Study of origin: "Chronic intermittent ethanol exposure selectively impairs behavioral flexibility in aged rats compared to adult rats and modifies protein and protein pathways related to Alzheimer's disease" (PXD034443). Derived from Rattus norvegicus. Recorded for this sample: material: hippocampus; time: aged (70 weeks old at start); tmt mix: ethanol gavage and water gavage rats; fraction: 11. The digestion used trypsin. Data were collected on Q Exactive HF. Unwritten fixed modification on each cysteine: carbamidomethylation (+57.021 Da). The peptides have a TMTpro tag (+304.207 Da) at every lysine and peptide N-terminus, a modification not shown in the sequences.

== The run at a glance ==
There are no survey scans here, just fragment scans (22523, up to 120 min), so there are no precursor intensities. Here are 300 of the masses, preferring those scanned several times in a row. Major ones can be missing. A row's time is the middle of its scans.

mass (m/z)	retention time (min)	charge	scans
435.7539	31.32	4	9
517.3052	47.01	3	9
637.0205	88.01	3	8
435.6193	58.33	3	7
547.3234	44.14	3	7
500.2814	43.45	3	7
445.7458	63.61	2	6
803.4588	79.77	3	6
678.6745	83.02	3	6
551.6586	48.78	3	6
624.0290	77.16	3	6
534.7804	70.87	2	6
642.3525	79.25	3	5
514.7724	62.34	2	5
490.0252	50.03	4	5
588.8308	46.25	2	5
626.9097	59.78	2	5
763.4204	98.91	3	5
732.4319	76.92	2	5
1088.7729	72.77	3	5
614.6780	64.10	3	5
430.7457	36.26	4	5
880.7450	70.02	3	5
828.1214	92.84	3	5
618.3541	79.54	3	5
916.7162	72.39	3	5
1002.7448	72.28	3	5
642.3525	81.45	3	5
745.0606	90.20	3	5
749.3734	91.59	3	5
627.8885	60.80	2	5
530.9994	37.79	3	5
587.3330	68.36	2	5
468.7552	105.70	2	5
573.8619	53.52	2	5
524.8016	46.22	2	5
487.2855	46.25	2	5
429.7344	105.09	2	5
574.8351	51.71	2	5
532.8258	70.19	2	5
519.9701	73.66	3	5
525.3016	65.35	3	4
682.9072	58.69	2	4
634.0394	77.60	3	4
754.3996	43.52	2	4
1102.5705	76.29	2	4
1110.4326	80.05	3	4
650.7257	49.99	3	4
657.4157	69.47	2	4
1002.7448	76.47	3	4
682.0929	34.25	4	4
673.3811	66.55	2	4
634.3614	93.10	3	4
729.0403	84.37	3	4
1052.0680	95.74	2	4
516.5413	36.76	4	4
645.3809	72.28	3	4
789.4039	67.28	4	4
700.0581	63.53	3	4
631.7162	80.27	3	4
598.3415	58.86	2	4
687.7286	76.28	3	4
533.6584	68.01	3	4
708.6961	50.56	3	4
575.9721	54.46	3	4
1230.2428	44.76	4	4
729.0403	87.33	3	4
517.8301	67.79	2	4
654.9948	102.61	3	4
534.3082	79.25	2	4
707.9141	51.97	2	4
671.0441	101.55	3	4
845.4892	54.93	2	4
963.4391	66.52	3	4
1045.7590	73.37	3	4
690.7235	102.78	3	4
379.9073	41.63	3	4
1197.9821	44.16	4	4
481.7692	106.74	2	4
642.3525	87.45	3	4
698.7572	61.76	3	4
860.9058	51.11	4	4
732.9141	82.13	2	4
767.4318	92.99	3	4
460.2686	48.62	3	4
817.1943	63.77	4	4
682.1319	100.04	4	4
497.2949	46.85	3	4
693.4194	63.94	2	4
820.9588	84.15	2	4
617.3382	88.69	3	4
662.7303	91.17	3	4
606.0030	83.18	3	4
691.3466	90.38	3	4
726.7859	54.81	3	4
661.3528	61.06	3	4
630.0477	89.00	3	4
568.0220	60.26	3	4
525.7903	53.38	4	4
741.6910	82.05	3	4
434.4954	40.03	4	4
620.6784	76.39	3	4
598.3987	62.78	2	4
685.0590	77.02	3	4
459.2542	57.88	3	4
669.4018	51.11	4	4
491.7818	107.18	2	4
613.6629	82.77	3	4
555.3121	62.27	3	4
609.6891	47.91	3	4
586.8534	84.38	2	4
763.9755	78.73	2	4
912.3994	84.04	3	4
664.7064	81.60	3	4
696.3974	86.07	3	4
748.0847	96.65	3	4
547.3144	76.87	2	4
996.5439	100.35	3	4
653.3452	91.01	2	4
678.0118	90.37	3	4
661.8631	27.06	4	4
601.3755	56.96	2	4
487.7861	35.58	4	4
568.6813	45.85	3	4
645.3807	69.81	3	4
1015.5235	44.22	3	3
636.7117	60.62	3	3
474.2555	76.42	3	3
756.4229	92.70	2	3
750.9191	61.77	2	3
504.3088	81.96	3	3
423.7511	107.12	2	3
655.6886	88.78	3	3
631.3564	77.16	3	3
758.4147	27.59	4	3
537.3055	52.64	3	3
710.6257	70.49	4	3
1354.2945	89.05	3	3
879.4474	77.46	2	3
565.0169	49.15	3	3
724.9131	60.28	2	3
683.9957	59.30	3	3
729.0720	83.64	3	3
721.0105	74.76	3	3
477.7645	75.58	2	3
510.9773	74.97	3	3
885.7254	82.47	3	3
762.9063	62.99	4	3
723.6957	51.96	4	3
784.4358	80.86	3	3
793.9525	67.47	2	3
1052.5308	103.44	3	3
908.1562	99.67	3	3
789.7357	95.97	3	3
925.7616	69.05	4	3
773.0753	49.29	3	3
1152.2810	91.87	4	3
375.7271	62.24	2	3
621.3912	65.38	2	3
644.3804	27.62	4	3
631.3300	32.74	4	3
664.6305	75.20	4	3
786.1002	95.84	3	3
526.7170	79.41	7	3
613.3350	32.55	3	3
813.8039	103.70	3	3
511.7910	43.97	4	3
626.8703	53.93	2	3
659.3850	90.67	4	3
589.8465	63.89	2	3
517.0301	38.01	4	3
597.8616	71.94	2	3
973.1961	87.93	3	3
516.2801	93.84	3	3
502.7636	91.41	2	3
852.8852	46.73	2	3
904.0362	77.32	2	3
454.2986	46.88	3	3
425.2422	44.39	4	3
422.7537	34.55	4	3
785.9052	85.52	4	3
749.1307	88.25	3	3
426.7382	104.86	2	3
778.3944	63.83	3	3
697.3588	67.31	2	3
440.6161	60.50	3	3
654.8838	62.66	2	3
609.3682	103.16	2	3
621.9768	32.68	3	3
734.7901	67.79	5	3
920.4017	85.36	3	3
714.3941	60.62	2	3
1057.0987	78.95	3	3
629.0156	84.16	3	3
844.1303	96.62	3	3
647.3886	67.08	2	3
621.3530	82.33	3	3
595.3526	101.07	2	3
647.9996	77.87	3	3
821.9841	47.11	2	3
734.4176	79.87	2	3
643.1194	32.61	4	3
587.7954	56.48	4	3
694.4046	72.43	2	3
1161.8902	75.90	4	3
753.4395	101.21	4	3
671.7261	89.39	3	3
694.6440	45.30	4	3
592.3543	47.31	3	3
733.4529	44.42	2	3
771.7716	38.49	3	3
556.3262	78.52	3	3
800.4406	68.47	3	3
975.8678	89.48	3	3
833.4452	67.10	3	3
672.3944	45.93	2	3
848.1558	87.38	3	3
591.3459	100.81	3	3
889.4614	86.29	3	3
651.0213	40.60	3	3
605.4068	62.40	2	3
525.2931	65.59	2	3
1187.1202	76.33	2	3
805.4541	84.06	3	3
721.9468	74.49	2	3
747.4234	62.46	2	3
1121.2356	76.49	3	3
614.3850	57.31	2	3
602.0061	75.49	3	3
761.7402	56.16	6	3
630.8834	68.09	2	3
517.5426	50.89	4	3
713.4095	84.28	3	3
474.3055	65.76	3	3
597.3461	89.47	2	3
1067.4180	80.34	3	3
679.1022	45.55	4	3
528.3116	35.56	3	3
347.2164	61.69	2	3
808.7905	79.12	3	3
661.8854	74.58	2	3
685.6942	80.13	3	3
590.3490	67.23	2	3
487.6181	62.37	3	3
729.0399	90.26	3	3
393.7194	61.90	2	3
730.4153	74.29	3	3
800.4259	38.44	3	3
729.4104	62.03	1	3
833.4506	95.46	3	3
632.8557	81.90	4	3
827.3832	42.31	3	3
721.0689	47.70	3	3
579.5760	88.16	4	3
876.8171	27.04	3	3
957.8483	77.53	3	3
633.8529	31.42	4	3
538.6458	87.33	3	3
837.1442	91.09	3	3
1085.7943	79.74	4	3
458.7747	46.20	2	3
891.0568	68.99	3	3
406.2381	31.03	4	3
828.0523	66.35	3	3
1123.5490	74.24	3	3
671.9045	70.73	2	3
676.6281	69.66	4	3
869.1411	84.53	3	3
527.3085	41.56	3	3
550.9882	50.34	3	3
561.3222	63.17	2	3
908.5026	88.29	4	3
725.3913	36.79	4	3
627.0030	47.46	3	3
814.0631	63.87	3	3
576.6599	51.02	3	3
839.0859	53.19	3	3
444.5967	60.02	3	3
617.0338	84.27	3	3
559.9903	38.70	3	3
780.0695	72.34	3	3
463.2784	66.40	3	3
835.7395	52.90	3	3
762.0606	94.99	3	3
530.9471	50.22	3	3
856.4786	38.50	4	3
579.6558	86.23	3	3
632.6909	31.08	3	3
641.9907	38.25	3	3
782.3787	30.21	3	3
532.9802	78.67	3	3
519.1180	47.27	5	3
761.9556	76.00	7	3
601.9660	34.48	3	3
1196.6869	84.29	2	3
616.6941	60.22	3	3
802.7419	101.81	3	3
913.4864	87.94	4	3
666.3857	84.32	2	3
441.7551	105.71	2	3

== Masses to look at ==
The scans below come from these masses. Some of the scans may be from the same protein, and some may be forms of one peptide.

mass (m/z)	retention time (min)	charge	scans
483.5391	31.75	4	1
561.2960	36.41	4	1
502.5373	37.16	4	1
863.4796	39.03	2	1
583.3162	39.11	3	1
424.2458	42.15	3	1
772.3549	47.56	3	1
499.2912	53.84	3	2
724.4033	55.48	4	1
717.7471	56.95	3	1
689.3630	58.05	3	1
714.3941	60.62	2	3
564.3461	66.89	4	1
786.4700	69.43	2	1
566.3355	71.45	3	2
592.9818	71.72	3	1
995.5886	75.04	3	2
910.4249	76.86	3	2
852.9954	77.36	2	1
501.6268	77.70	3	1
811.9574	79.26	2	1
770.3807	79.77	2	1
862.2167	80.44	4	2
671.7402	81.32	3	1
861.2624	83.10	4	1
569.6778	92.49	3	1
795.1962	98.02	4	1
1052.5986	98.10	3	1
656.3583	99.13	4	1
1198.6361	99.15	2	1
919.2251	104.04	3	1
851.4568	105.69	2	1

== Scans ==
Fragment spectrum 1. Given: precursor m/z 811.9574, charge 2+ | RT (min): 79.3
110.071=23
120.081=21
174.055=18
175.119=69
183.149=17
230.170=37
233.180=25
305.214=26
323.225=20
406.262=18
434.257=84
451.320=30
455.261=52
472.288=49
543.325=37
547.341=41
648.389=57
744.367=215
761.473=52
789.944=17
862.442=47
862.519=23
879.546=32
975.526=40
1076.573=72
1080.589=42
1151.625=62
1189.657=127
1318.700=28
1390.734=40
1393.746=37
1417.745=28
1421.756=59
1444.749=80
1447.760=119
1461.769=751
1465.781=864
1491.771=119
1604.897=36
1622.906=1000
Best hit: ELTITW(+31.99)APLSR - 90%
Peak assignments:
- y1 +R, 175.119
- y4 +PLS, 472.288
- y5 +A, 543.325
- y7 +TW(+31.99), 862.442
- y8 +I, 975.526
- y9 +T, 1076.573
- y10 +L, 1189.657
- b1 +E, 434.257
- b2 +L, 547.341
- b3 +T, 648.389
- b4 +I, 761.473
- b5 +T, 862.519
- b6 +W(+31.99), 1080.589
- b7 +A, 1151.625
- y4-17, 455.261
- y6-17, 744.367
- a1, 406.262
- parent, 1622.906
- tag ion, 305.214

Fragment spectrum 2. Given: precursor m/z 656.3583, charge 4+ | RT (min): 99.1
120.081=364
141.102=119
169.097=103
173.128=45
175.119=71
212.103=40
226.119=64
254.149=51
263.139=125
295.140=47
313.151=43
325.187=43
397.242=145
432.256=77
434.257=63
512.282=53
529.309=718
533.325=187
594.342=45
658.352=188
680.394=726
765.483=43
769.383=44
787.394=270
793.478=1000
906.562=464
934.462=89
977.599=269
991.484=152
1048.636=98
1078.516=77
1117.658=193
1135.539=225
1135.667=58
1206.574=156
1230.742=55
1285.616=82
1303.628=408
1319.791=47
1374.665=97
Best hit: EVFLLAASIAPAGSGFEEPGTVR - 99%
Peak assignments:
- y1 +R, 175.119
- y4 +GTV, 432.256
- y5 +P, 529.309
- y6 +E, 658.352
- y7 +E, 787.394
- y8 +F, 934.462
- y9 +G, 991.484
- y10 +S, 1078.516
- y11 +G, 1135.539
- y12 +A, 1206.574
- y13 +P, 1303.628
- y14 +A, 1374.665
- b1 +E, 434.257
- b2 +V, 533.325
- b3 +F, 680.394
- b4 +L, 793.478
- b5 +L, 906.562
- b6 +A, 977.599
- b7 +A, 1048.636
- b8 +S, 1135.667
- b10 +IA, 1319.791
- y5-17, 512.282
- y7-18, 769.383
- y13-18, 1285.616
- b8-18, 1117.658
- b9-18, 1230.742
- a4, 765.483
- int AP-28, 141.102
- int AP, 169.097
- int PAG, 226.119
- int PAGS, 313.151
- F immonium, 120.081

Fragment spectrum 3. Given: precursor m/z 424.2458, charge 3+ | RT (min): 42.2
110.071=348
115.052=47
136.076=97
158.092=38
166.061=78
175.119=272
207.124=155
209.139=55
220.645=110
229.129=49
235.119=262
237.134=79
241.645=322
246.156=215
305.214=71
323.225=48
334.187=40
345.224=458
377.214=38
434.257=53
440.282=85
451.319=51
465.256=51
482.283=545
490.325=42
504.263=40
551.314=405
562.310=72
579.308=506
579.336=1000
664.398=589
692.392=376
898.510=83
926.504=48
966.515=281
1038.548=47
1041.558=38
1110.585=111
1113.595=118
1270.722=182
Best hit: Q(-17.03)YLPHVAR - 75% / other - 25%
Peak assignments:
- y1 +R, 175.119
- y2 +A, 246.156
- y3 +V, 345.224
- y4 +H, 482.283
- y4^2, 241.645
- y5 +P, 579.336
- b2 +Q(-17.03)Y, 579.308
- b3 +L, 692.392
- b5 +PH, 926.504
- y1-17, 158.092
- y2-17, 229.129
- y4-17, 465.256
- y5-17, 562.310
- a2, 551.314
- a3, 664.398
- a5, 898.510
- parent, 1270.722
- int PH-28, 207.124
- int HV-28, 209.139
- int PH, 235.119
- int HV, 237.134
- int PHV, 334.187
- H immonium, 110.071
- Y immonium, 136.076
- tag ion, 305.214

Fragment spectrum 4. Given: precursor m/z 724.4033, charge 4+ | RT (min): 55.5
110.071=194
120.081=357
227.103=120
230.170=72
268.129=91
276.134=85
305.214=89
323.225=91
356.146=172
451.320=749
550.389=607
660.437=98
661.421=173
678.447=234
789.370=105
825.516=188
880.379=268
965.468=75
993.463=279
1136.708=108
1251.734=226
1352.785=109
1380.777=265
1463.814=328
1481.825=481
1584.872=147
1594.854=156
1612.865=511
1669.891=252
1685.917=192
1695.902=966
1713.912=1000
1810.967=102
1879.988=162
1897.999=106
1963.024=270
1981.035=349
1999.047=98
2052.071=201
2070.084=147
Best hit: YVHKDETMTPSTAFQVK - 99%
Peak assignments:
- y1 +K, 451.320
- y2 +V, 550.389
- y3 +Q, 678.447
- y4 +F, 825.516
- b4, 1136.708
- b5 +D, 1251.734
- b6 +E, 1380.777
- b7 +T, 1481.825
- b8 +M, 1612.865
- b9 +T, 1713.912
- b10 +P, 1810.967
- b11 +S, 1897.999
- b12 +T, 1999.047
- b13 +A, 2070.084
- y3-18, 660.437
- y3-17, 661.421
- b7-18, 1463.814
- b8-18, 1594.854
- b9-18, 1695.902
- b11-18, 1879.988
- b12-18, 1981.035
- b13-18, 2052.071
- a6, 1352.785
- a8, 1584.872
- a9, 1685.917
- int FQ, 276.134
- H immonium, 110.071
- F immonium, 120.081
- tag ion, 305.214

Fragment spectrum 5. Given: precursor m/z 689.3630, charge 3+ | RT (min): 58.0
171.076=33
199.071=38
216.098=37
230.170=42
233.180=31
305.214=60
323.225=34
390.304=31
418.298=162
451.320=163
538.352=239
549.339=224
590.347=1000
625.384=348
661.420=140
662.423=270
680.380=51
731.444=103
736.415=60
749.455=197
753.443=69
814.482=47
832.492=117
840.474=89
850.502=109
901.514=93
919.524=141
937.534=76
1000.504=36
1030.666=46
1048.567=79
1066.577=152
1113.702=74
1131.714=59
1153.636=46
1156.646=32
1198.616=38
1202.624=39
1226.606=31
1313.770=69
Best hit: LMLSTSECSQSSK - 99%
Peak assignments:
- y1 +K, 451.320
- y2 +S, 538.352
- y3 +S, 625.384
- y4 +Q, 753.443
- y5 +S, 840.474
- y6 +C, 1000.504
- b1 +L, 418.298
- b2 +M, 549.339
- b3 +L, 662.423
- b4 +S, 749.455
- b5 +T, 850.502
- b6 +S, 937.534
- b7 +E, 1066.577
- b8 +C, 1226.606
- y4-17, 736.415
- b4-18, 731.444
- b5-18, 832.492
- b6-18, 919.524
- b7-18, 1048.567
- a1, 390.304
- a8, 1198.616
- int SQ, 216.098
- tag ion, 305.214

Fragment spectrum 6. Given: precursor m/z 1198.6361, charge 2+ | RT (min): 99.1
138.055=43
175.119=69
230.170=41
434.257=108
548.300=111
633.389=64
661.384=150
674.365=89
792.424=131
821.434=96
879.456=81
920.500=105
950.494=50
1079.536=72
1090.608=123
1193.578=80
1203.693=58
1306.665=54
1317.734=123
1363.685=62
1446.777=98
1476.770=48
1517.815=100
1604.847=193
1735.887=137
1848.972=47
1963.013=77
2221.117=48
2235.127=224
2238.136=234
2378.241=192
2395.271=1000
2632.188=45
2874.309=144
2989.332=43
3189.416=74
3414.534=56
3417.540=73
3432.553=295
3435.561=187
Best hit: ENLMSAENLGIVFGPTLMR - 99%
Peak assignments:
- y1 +R, 175.119
- y6, 674.365
- y7 +F, 821.434
- y8 +V, 920.500
- y10 +GI, 1090.608
- y11 +L, 1203.693
- y12 +N, 1317.734
- y13 +E, 1446.777
- y14 +A, 1517.815
- y15 +S, 1604.847
- y16 +M, 1735.887
- y17 +L, 1848.972
- y18 +N, 1963.013
- b1 +E, 434.257
- b2 +N, 548.300
- b3 +L, 661.384
- b4 +M, 792.424
- b5 +S, 879.456
- b6 +A, 950.494
- b7 +E, 1079.536
- b8 +N, 1193.578
- b9 +L, 1306.665
- b10 +G, 1363.685
- b11 +I, 1476.770
- a3, 633.389

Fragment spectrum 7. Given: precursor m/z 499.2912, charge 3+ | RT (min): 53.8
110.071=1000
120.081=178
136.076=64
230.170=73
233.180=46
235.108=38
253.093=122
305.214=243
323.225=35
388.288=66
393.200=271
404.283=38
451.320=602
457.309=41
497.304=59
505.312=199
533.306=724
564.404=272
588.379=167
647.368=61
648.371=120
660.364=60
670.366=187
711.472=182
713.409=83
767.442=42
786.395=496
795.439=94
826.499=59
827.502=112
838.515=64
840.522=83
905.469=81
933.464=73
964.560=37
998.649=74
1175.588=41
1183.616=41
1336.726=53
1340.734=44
Best hit: PMHDFLK - 99%
Peak assignments:
- y1 +K, 451.320
- y2 +L, 564.404
- y3 +F, 711.472
- y4 +D, 826.499
- b2 +PM, 533.306
- b3 +H, 670.366
- b4^2 +D, 393.200
- a2, 505.312
- int HD, 253.093
- H immonium, 110.071
- F immonium, 120.081
- tag ion, 305.214

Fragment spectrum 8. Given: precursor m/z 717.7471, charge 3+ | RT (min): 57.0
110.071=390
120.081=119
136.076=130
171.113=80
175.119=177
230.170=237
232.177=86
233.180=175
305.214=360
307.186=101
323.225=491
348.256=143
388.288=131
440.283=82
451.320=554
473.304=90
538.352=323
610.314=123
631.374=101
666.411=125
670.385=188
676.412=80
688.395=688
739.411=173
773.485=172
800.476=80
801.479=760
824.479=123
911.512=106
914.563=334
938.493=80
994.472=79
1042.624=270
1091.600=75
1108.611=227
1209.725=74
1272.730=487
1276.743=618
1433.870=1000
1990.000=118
Best hit: PAGTGLLQPTSGTQSK - 99%
Peak assignments:
- y1 +K, 451.320
- y2 +S, 538.352
- y3 +Q, 666.411
- y5 +GT, 824.479
- y6 +S, 911.512
- b2 +PA, 473.304
- b4 +GT, 631.374
- b5 +G, 688.395
- b6 +L, 801.479
- b7 +L, 914.563
- b8 +Q, 1042.624
- y8-18, 1091.600
- b5-18, 670.385
- a6, 773.485
- tag ion, 305.214

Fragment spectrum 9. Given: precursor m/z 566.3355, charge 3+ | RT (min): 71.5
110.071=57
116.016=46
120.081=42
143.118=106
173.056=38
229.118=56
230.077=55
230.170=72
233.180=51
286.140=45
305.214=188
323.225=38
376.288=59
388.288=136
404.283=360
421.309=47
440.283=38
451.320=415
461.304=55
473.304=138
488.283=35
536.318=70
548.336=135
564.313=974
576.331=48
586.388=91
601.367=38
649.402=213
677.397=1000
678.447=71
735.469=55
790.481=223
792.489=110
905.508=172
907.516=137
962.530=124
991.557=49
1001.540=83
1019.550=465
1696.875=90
Best hit: VCILDGGINK - 99%
Peak assignments:
- y1 +K, 451.320
- y3 +IN, 678.447
- y4 +G, 735.469
- y5 +G, 792.489
- y6 +D, 907.516
- b1 +V, 404.283
- b2 +C, 564.313
- b3 +I, 677.397
- b4 +L, 790.481
- b5 +D, 905.508
- b6 +G, 962.530
- b7 +G, 1019.550
- y2-17, 548.336
- b7-18, 1001.540
- a1, 376.288
- a2, 536.318
- a3, 649.402
- a7, 991.557
- int DG, 173.056
- int LD, 229.118
- int DGG, 230.077
- int LDG, 286.140
- tag ion, 305.214

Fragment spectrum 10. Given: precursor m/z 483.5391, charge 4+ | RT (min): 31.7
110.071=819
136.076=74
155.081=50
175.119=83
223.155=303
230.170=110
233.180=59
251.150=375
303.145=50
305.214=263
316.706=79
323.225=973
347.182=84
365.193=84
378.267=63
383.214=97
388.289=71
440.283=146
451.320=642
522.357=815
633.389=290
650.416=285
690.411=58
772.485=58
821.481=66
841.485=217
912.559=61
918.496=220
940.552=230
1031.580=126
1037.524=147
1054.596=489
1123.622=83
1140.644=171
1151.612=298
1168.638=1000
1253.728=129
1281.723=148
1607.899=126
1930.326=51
Best hit: HLNATVNNLQAK - 99%
Peak assignments:
- y1 +K, 451.320
- y2 +A, 522.357
- y3 +Q, 650.416
- b5, 841.485
- b6 +V, 940.552
- b7 +N, 1054.596
- b8 +N, 1168.638
- b9 +L, 1281.723
- y3-17, 633.389
- b8-17, 1151.612
- a6, 912.559
- a8, 1140.644
- a9, 1253.728
- H immonium, 110.071
- tag ion, 305.214

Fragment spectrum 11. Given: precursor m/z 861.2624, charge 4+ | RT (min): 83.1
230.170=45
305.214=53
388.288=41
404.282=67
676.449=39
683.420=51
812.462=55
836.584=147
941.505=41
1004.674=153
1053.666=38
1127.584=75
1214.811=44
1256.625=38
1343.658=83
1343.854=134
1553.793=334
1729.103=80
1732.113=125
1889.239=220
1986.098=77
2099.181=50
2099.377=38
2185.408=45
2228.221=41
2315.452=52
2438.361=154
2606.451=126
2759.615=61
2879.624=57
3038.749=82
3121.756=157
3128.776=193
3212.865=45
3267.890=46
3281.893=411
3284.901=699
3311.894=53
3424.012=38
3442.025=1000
Best hit: VKPAPLEIKPLSEWEELQAPVR - 99%
Peak assignments:
- y6, 683.420
- y7 +E, 812.462
- y8 +E, 941.505
- y9 +W, 1127.584
- y10 +E, 1256.625
- y11 +S, 1343.658
- y13 +PL, 1553.793
- y14 +K, 1986.098
- y15 +I, 2099.181
- y16 +E, 2228.221
- y18 +PL, 2438.361
- y20 +PA, 2606.451
- y21 +K, 3038.749
- b1 +V, 404.282
- b2 +K, 836.584
- b4 +PA, 1004.674
- b6 +PL, 1214.811
- b7 +E, 1343.854
- b9 +IK, 1889.239
- b11 +PL, 2099.377
- b13 +SE, 2315.452
- b16 +WEE, 2759.615
- b21, 3267.890
- parent, 3442.025
- tag ion, 305.214

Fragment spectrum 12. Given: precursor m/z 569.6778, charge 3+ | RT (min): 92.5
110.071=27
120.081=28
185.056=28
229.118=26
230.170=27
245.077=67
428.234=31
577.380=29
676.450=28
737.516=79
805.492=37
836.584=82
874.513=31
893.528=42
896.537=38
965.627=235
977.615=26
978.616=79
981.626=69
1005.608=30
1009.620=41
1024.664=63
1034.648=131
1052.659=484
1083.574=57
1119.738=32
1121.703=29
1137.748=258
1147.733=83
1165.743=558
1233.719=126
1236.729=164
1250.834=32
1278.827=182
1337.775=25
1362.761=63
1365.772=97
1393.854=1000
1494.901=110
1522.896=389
Best hit: unassigned

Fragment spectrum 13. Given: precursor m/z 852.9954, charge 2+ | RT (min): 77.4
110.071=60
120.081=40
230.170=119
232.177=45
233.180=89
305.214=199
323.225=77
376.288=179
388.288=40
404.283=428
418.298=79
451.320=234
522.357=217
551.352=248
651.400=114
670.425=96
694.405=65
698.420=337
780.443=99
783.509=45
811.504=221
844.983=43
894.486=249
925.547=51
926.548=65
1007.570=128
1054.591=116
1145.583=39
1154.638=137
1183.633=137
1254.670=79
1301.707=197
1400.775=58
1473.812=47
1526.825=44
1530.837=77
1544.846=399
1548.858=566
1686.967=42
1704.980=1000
Best hit: VFFINEEAK - 99%
Peak assignments:
- y1 +K, 451.320
- y2 +A, 522.357
- y3 +E, 651.400
- y4 +E, 780.443
- y5 +N, 894.486
- y6 +I, 1007.570
- y7 +F, 1154.638
- y8 +F, 1301.707
- b1 +V, 404.283
- b2 +F, 551.352
- b3 +F, 698.420
- b4 +I, 811.504
- b5 +N, 925.547
- b6 +E, 1054.591
- b7 +E, 1183.633
- b8 +A, 1254.670
- a1, 376.288
- a3, 670.425
- a4, 783.509
- parent, 1704.980
- F immonium, 120.081
- tag ion, 305.214

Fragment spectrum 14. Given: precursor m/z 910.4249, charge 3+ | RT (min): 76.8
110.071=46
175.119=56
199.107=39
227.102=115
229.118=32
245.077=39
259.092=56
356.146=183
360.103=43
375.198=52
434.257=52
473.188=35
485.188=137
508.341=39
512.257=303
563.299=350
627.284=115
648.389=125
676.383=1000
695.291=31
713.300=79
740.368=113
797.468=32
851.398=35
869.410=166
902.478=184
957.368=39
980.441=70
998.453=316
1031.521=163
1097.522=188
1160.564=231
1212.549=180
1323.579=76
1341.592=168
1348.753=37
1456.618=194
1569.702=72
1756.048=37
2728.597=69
Best hit: EEIPEEELN(+0.98)EDVEEIDHAER - 99%
Peak assignments:
- y1 +R, 175.119
- y3 +AE, 375.198
- y4 +H, 512.257
- y5 +D, 627.284
- y6 +I, 740.368
- y7 +E, 869.410
- y8 +E, 998.453
- y9 +V, 1097.522
- y10 +D, 1212.549
- y11 +E, 1341.592
- y12 +N(+0.98), 1456.618
- y13 +L, 1569.702
- b1 +E, 434.257
- b2 +E, 563.299
- b3 +I, 676.383
- b5 +PE, 902.478
- b6 +E, 1031.521
- b7 +E, 1160.564
- y7-18, 851.398
- y8-18, 980.441
- y11-18, 1323.579
- a3, 648.389
- int PE-28, 199.107
- int PE, 227.102
- int LN(+0.98), 229.118
- int N(+0.98)E, 245.077
- int EE, 259.092
- int PEE, 356.146
- int N(+0.98)ED, 360.103
- int LN(+0.98)ED, 473.188
- int PEEE, 485.188
- int PEEELN(+0.98), 713.300
- H immonium, 110.071

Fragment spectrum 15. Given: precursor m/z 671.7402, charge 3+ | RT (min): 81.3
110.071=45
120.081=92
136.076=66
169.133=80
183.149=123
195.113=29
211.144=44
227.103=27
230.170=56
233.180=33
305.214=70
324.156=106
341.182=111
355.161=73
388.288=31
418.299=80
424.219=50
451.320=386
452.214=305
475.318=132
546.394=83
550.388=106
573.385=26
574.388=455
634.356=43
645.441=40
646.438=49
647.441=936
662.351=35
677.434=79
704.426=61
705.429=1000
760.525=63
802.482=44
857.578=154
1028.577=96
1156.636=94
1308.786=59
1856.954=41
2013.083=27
Best hit: LGVMPPEQPLPVK - 99%
Peak assignments:
- y1 +K, 451.320
- y2 +V, 550.388
- y3 +P, 647.441
- y4 +L, 760.525
- y5 +P, 857.578
- y9, 1308.786
- b1 +L, 418.299
- b2 +G, 475.318
- b3 +V, 574.388
- b4 +M, 705.429
- b5 +P, 802.482
- b7 +PE, 1028.577
- b8 +Q, 1156.636
- a3, 546.394
- a4, 677.434
- int PL-28, 183.149
- int PP, 195.113
- int PL, 211.144
- int PE, 227.103
- int PPE, 324.156
- int PEQ, 355.161
- int PPEQ, 452.214
- int PPEQPL, 662.351
- tag ion, 305.214

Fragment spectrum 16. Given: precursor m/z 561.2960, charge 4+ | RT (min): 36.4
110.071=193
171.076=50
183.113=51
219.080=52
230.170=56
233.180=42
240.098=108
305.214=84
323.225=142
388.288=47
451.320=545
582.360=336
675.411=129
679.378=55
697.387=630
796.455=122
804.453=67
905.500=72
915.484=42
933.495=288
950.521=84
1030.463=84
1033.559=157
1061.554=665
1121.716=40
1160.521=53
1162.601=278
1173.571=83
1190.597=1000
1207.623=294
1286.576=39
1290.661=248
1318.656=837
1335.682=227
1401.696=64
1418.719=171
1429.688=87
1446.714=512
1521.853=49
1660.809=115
Best hit: RVDEEQEQQVDMK - 99%
Peak assignments:
- y1 +K, 451.320
- y2 +M, 582.360
- y3 +D, 697.387
- y4 +V, 796.455
- b3 +RVD, 675.411
- b4 +E, 804.453
- b5 +E, 933.495
- b6 +Q, 1061.554
- b7 +E, 1190.597
- b8 +Q, 1318.656
- b9 +Q, 1446.714
- b11 +VD, 1660.809
- y3-18, 679.378
- b5-18, 915.484
- b7-17, 1173.571
- b9-17, 1429.688
- a5, 905.500
- a6, 1033.559
- a7, 1162.601
- a8, 1290.661
- a9, 1418.719
- tag ion, 305.214

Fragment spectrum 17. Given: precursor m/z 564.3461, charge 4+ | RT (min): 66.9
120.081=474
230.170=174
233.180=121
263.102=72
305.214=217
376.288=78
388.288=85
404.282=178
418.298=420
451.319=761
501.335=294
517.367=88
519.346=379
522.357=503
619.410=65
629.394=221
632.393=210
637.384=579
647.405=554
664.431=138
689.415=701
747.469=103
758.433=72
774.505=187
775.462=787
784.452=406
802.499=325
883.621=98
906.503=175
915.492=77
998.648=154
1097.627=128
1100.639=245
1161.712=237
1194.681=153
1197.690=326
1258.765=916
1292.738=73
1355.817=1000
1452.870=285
Best hit: VLDGIPPPYDKK - 99%
Peak assignments:
- y1 +K, 451.319
- y2 +K, 883.621
- y3 +D, 998.648
- y4 +Y, 1161.712
- y5 +P, 1258.765
- y6 +P, 1355.817
- y7 +P, 1452.870
- b1 +V, 404.282
- b2 +L, 517.367
- b3 +D, 632.393
- b4 +G, 689.415
- b5 +I, 802.499
- a1, 376.288
- a5, 774.505
- tag ion, 305.214

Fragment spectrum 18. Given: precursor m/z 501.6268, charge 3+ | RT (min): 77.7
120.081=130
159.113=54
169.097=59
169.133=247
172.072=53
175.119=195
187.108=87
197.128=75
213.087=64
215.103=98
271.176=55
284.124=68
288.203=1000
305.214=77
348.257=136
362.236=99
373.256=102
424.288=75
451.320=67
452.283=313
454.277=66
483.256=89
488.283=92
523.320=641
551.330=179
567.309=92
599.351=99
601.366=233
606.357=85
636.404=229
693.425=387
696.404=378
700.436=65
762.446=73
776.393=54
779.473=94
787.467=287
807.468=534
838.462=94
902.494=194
Best hit: FALGNPVPDIR - 99%
Peak assignments:
- y1 +R, 175.119
- y2 +I, 288.203
- y5 +VPD, 599.351
- y6 +P, 696.404
- b1 +F, 452.283
- b2 +A, 523.320
- b3 +L, 636.404
- b4 +G, 693.425
- b5 +N, 807.468
- y2-17, 271.176
- y4-17, 483.256
- a1, 424.288
- a5, 779.473
- int PV-28, 169.133
- int GN, 172.072
- int PV, 197.128
- int PD, 213.087
- F immonium, 120.081
- tag ion, 305.214

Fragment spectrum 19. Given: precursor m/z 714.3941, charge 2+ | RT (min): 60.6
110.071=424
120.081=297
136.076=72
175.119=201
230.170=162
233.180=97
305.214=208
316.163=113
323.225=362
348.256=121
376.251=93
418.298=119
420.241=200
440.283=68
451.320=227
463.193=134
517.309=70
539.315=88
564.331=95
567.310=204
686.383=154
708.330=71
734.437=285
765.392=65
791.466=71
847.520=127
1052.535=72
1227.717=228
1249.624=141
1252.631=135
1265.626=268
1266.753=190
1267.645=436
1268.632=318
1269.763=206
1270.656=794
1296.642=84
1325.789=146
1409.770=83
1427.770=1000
Best hit: ATSVALTW(+31.99)SR - 40% / other - 60%
Peak assignments:
- y1 +R, 175.119
- y6, 765.392
- y9 +TSV, 1052.535
- b1 +A, 376.251
- b3 +TS, 564.331
- b5 +VA, 734.437
- b6 +L, 847.520
- y3-17, 463.193
- a1, 348.256
- tag ion, 305.214

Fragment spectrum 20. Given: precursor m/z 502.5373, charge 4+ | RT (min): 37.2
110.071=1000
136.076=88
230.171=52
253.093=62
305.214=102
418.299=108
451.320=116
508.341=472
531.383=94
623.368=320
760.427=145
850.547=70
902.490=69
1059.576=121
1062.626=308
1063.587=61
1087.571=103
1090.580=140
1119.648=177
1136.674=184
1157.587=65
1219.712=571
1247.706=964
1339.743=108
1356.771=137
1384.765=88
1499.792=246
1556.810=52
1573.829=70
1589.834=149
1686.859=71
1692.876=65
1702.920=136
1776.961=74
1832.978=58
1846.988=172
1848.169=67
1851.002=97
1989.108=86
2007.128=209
Best hit: ILYRPDGQHDGK - 99%
Peak assignments:
- y1 +K, 451.320
- y2 +G, 508.341
- y3 +D, 623.368
- y4 +H, 760.427
- y8, 1157.587
- y11 +LYR, 1589.834
- b1 +I, 418.299
- b2 +L, 531.383
- b4 +YR, 850.547
- b6 +PD, 1062.626
- b7 +G, 1119.648
- b8 +Q, 1247.706
- b9 +H, 1384.765
- b10 +D, 1499.792
- b11 +G, 1556.810
- a8, 1219.712
- a9, 1356.771
- parent, 2007.128
- int HD, 253.093
- H immonium, 110.071
- Y immonium, 136.076
- tag ion, 305.214

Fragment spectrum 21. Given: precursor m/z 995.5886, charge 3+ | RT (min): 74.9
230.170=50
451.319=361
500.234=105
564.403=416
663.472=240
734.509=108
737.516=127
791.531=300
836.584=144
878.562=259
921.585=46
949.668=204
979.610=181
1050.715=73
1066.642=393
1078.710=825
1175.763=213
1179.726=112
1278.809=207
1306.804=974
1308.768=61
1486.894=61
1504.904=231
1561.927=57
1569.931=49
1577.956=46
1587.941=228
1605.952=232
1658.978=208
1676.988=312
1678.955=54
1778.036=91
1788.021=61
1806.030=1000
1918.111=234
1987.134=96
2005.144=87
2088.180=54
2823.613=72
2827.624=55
Best hit: KVLEPMPTTAEISTSGAVLK - 99%
Peak assignments:
- y1 +K, 451.319
- y2 +L, 564.403
- y3 +V, 663.472
- y4 +A, 734.509
- y5 +G, 791.531
- y6 +S, 878.562
- y7 +T, 979.610
- y8 +S, 1066.642
- y9 +I, 1179.726
- y10 +E, 1308.768
- y14, 1678.955
- b1 +K, 737.516
- b2 +V, 836.584
- b3 +L, 949.668
- b4 +E, 1078.710
- b5 +P, 1175.763
- b6 +M, 1306.804
- b8 +PT, 1504.904
- b9 +T, 1605.952
- b10 +A, 1676.988
- b11 +E, 1806.030
- b8-18, 1486.894
- b9-18, 1587.941
- b10-18, 1658.978
- b11-18, 1788.021
- a4, 1050.715
- a6, 1278.809
- a9, 1577.956
- a11, 1778.036
- int PTTAE, 500.234

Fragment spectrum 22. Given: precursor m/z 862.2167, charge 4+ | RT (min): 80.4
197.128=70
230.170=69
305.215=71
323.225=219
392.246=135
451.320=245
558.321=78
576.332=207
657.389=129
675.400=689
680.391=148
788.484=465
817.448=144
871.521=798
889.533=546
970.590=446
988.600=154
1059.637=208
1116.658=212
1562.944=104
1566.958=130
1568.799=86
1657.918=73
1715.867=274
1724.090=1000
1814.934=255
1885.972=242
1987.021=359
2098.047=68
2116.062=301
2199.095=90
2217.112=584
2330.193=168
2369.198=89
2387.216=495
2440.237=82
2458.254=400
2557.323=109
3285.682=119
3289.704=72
Best hit: not identified

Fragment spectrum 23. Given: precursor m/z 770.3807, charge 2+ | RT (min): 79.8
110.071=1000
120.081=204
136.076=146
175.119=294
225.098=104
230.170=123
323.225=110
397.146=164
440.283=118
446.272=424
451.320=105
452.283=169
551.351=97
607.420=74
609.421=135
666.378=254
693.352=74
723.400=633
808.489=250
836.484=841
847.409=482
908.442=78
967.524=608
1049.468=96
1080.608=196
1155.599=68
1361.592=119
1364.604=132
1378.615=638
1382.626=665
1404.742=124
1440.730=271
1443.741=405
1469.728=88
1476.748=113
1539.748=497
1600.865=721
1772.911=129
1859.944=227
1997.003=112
Best hit: WSDGASYFFR - 90%
Peak assignments:
- y1 +R, 175.119
- y7, 847.409
- y9 +SD, 1049.468
- b3 +WSD, 693.352
- b6 +GAS, 908.442
- parent, 1539.748
- F immonium, 120.081
- Y immonium, 136.076

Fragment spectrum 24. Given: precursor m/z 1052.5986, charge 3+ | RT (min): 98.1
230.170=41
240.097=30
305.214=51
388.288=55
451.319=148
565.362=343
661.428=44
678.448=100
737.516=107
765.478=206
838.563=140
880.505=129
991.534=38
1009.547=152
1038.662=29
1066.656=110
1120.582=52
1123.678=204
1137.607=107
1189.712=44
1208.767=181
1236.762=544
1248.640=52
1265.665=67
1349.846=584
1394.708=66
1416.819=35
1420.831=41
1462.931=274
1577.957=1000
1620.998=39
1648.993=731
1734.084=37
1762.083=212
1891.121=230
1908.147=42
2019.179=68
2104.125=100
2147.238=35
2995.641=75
Best hit: KTPMGIILDALEQQEDSINK - 99%
Peak assignments:
- y1 +K, 451.319
- y2 +N, 565.362
- y3 +I, 678.448
- y4 +S, 765.478
- y5 +D, 880.505
- y6 +E, 1009.547
- y7 +Q, 1137.607
- y8 +Q, 1265.665
- y9 +E, 1394.708
- b1 +K, 737.516
- b2 +T, 838.563
- b4 +PM, 1066.656
- b5 +G, 1123.678
- b6 +I, 1236.762
- b7 +I, 1349.846
- b8 +L, 1462.931
- b9 +D, 1577.957
- b10 +A, 1648.993
- b11 +L, 1762.083
- b12 +E, 1891.121
- b13 +Q, 2019.179
- b14 +Q, 2147.238
- y6-18, 991.534
- y7-17, 1120.582
- y8-17, 1248.640
- a4, 1038.662
- a6, 1208.767
- a10, 1620.998
- a11, 1734.084
- tag ion, 305.214

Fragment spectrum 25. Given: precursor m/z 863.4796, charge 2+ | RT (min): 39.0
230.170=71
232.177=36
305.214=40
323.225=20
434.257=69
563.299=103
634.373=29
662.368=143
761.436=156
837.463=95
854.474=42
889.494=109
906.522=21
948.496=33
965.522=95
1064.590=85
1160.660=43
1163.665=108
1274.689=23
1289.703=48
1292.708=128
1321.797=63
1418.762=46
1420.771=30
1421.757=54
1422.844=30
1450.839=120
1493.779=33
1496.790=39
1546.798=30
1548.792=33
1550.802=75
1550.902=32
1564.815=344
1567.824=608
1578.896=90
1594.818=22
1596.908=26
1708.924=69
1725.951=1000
Best hit: EEVVQKEQE - 99%
Peak assignments:
- y4, 837.463
- y5 +Q, 965.522
- y6 +V, 1064.590
- y7 +V, 1163.665
- y8 +E, 1292.708
- b1 +E, 434.257
- b2 +E, 563.299
- b3 +V, 662.368
- b4 +V, 761.436
- b5 +Q, 889.494
- b6 +K, 1321.797
- b7 +E, 1450.839
- b8 +Q, 1578.896
- y5-17, 948.496
- y8-18, 1274.689
- a3, 634.373
- a7, 1422.844
- a8, 1550.902
- parent-18^2, 854.474
- parent, 1725.951
- tag ion, 305.214

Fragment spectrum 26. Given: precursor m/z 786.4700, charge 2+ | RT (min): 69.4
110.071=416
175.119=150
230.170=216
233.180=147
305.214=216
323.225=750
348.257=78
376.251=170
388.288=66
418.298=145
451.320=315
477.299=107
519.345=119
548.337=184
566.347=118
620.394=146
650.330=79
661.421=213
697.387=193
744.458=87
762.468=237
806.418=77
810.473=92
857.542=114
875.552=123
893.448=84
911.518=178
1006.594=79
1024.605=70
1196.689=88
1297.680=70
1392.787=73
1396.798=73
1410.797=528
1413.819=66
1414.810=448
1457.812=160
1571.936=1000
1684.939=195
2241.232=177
Best hit: ATALTIMDK - 99%
Peak assignments:
- y1 +K, 451.320
- y2 +D, 566.347
- y3 +M, 697.387
- y4 +I, 810.473
- y5 +T, 911.518
- y6 +L, 1024.605
- y8 +TA, 1196.689
- b1 +A, 376.251
- b2 +T, 477.299
- b3 +A, 548.337
- b4 +L, 661.421
- b5 +T, 762.468
- b6 +I, 875.552
- b7 +M, 1006.594
- b5-18, 744.458
- b6-18, 857.542
- a1, 348.257
- parent, 1571.936
- tag ion, 305.214

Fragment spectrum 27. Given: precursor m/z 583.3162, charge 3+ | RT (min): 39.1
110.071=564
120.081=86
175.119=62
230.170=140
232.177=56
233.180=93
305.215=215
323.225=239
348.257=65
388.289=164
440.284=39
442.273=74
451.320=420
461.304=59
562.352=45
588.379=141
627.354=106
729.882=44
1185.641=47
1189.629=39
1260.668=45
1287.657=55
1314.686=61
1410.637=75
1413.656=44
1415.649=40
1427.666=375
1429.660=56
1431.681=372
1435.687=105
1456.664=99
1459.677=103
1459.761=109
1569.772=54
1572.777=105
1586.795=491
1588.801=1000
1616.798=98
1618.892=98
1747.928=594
Best hit: EEVVQKEQE with a sodium ion in place of a proton (+21.982 Da) (unlocalised) - 25% / other - 75%
Peak assignments:
- y7, 1185.641
- y8 +E, 1314.686
- parent, 1747.928
- tag ion, 305.215

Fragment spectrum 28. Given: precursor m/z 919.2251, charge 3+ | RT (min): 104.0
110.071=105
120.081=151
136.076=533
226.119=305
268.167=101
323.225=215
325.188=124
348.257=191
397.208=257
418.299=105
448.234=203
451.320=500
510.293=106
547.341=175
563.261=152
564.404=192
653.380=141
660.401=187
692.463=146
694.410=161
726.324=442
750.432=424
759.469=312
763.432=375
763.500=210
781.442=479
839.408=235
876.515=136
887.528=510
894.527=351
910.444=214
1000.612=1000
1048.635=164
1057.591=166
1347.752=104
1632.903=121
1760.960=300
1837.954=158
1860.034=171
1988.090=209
Best hit: AGQVVQIPVAEIVVGDIAQIK - 90%
Peak assignments:
- y1 +K, 451.320
- y2 +I, 564.404
- y3 +Q, 692.463
- y4 +A, 763.500
- y7 +GDI, 1048.635
- b4, 660.401
- b5 +V, 759.469
- b6 +Q, 887.528
- b7 +I, 1000.612
- a1, 348.257
- int PVA, 268.167
- int PVAE, 397.208
- int PVAEI, 510.293

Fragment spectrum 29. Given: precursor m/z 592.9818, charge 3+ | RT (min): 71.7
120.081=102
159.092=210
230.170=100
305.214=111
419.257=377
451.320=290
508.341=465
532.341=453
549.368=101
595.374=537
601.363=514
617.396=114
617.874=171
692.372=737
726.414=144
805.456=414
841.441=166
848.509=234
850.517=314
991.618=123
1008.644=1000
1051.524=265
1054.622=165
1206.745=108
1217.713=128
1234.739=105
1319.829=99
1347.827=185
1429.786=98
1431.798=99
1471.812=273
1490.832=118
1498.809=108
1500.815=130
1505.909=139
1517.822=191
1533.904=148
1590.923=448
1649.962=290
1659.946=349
Best hit: NICLMDMSGK - 99%
Peak assignments:
- y1 +K, 451.320
- y2 +G, 508.341
- y3 +S, 595.374
- y4 +M, 726.414
- y5 +D, 841.441
- b1 +N, 419.257
- b2 +I, 532.341
- b3 +C, 692.372
- b4 +L, 805.456
- b6 +MD, 1051.524
- tag ion, 305.214

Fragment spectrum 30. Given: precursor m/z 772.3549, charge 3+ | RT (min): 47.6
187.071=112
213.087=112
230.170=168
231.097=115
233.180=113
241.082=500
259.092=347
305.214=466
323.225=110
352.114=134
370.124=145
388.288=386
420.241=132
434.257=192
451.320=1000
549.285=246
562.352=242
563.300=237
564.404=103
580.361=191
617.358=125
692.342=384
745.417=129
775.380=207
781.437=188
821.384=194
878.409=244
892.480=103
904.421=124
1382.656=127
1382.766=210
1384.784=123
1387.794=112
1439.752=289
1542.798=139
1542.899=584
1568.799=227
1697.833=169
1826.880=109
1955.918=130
Best hit: DEPEEEEDDEDDLK - 90%
Peak assignments:
- y1 +K, 451.320
- y2 +L, 564.404
- b1 +D, 420.241
- b2 +E, 549.285
- b4 +PE, 775.380
- b5 +E, 904.421
- tag ion, 305.214

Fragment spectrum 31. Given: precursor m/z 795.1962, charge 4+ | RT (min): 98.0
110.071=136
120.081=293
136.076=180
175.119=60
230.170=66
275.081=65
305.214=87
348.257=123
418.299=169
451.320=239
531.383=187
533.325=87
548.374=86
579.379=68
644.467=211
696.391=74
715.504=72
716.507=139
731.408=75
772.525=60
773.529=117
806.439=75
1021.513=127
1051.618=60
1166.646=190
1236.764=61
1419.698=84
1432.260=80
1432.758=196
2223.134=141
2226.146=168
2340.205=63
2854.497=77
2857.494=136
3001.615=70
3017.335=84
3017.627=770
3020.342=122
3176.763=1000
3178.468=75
Best hit: KTPMGIILDALEQQEDSINK, carrying a sodium ion in place of a proton (+21.982 Da) at an undetermined site - 40% / ILEGMGVTFHCKMSGYPLPK - 10% / other - 50%
The evidence is split between these peptides.
Peak assignments (top candidate):
- y1 +K, 451.320
- y18, 2340.205
- b6, 1236.764
- y17-17, 2226.146
- tag ion, 305.214

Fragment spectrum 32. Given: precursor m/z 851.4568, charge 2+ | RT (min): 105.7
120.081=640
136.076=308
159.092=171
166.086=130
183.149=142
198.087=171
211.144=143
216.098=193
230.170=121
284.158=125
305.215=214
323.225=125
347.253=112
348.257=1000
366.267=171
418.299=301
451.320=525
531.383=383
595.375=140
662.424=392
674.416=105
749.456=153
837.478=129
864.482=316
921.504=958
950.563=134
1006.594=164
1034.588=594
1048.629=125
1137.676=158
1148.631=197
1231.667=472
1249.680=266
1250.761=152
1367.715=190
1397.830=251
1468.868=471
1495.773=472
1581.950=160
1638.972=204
Best hit: LLMSDGLNTLSSF - 99%
Peak assignments:
- y1 +F, 166.086
- b1 +L, 418.299
- b2 +L, 531.383
- b3 +M, 662.424
- b4 +S, 749.456
- b5 +D, 864.482
- b6 +G, 921.504
- b7 +L, 1034.588
- b8 +N, 1148.631
- b9 +T, 1249.680
- b9-18, 1231.667
- a7, 1006.594
- int NT-18, 198.087
- int NT, 216.098
- F immonium, 120.081
- tag ion, 305.215

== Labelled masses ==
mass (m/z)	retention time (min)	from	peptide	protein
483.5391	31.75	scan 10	HLNATVNNLQAK	Rufy3
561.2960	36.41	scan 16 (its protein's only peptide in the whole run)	RVDEEQEQQVDMK	Man2a2 (rests on one peptide)
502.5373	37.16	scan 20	ILYRPDGQHDGK	Cntn1
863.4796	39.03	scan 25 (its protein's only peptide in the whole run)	EEVVQKEQE	Eif4h (rests on one peptide)
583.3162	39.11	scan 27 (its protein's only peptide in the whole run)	EEVVQKEQE and a sodium ion in place of a proton (+21.982 Da), position not fixed by the fragments (only a guess)	Eif4h, if the peptide is right (rests on one peptide)
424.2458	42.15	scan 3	Q(-17.03)YLPHVAR (uncertain)	Surf4, if the peptide is right
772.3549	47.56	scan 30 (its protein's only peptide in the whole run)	DEPEEEEDDEDDLK	Wnk2 (rests on one peptide)
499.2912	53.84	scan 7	PMHDFLK	Surf4
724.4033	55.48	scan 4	YVHKDETMTPSTAFQVK	Cntn1
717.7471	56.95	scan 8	PAGTGLLQPTSGTQSK	Rpa1
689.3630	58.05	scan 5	LMLSTSECSQSSK	Tp53bp1
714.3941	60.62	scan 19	ATSVALTW(+31.99)SR (only a guess)	Cntn1, if the peptide is right
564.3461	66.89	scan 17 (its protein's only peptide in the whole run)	VLDGIPPPYDKK	Rpl13a (rests on one peptide)
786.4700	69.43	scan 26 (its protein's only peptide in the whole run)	ATALTIMDK	Lrp1b (rests on one peptide)
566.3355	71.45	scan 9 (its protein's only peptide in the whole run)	VCILDGGINK	Tbck (rests on one peptide)
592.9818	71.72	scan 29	NICLMDMSGK	Rpa1
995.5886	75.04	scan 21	KVLEPMPTTAEISTSGAVLK	Cntn1
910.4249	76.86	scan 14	EEIPEEELN(+0.98)EDVEEIDHAER	Atp2b2
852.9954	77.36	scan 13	VFFINEEAK	Plekha5
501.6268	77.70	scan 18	FALGNPVPDIR	Cntn1
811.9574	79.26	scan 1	ELTITW(+31.99)APLSR	Cntn1
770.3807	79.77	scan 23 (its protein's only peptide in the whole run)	WSDGASYFFR	Mmp17 (rests on one peptide)
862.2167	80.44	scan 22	not assigned	-
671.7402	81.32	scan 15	LGVMPPEQPLPVK	Inpp5f
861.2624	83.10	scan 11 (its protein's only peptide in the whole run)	VKPAPLEIKPLSEWEELQAPVR	Gab1 (rests on one peptide)
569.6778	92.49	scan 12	not assigned	-
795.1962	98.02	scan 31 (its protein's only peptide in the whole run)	KTPMGIILDALEQQEDSINK + a sodium ion in place of a proton (+21.982 Da) (site open) (only a guess)	Arl6ip5, if the peptide is right (rests on one peptide)
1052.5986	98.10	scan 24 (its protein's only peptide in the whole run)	KTPMGIILDALEQQEDSINK	Arl6ip5 (rests on one peptide)
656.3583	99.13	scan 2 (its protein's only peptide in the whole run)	EVFLLAASIAPAGSGFEEPGTVR	Arl10 (rests on one peptide)
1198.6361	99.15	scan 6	ENLMSAENLGIVFGPTLMR	Chn1
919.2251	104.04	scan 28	AGQVVQIPVAEIVVGDIAQIK	Atp2b2
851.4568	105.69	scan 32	LLMSDGLNTLSSF	Rpa1

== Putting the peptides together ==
- Scans 1, 4, 18, 20 and 21: 5 peptides of Contactin-1 (Cntn1, Q63198). These scans cover residues 264-274, 277-296, 724-734, 769-785 and 944-955 of its 1021 residues. Scan 19 may belong here too.
- Scans 8, 29 and 32: 3 peptides of Replication protein A subunit (Rpa1, Q7TP21). These scans cover residues 31-43, 155-170 and 332-341 of its 680 residues.
- Scans 14 and 28: 2 peptides of Plasma membrane calcium-transporting ATPase 2 (Atp2b2, P11506). These scans cover residues 197-217 and 1102-1121 of its 1243 residues.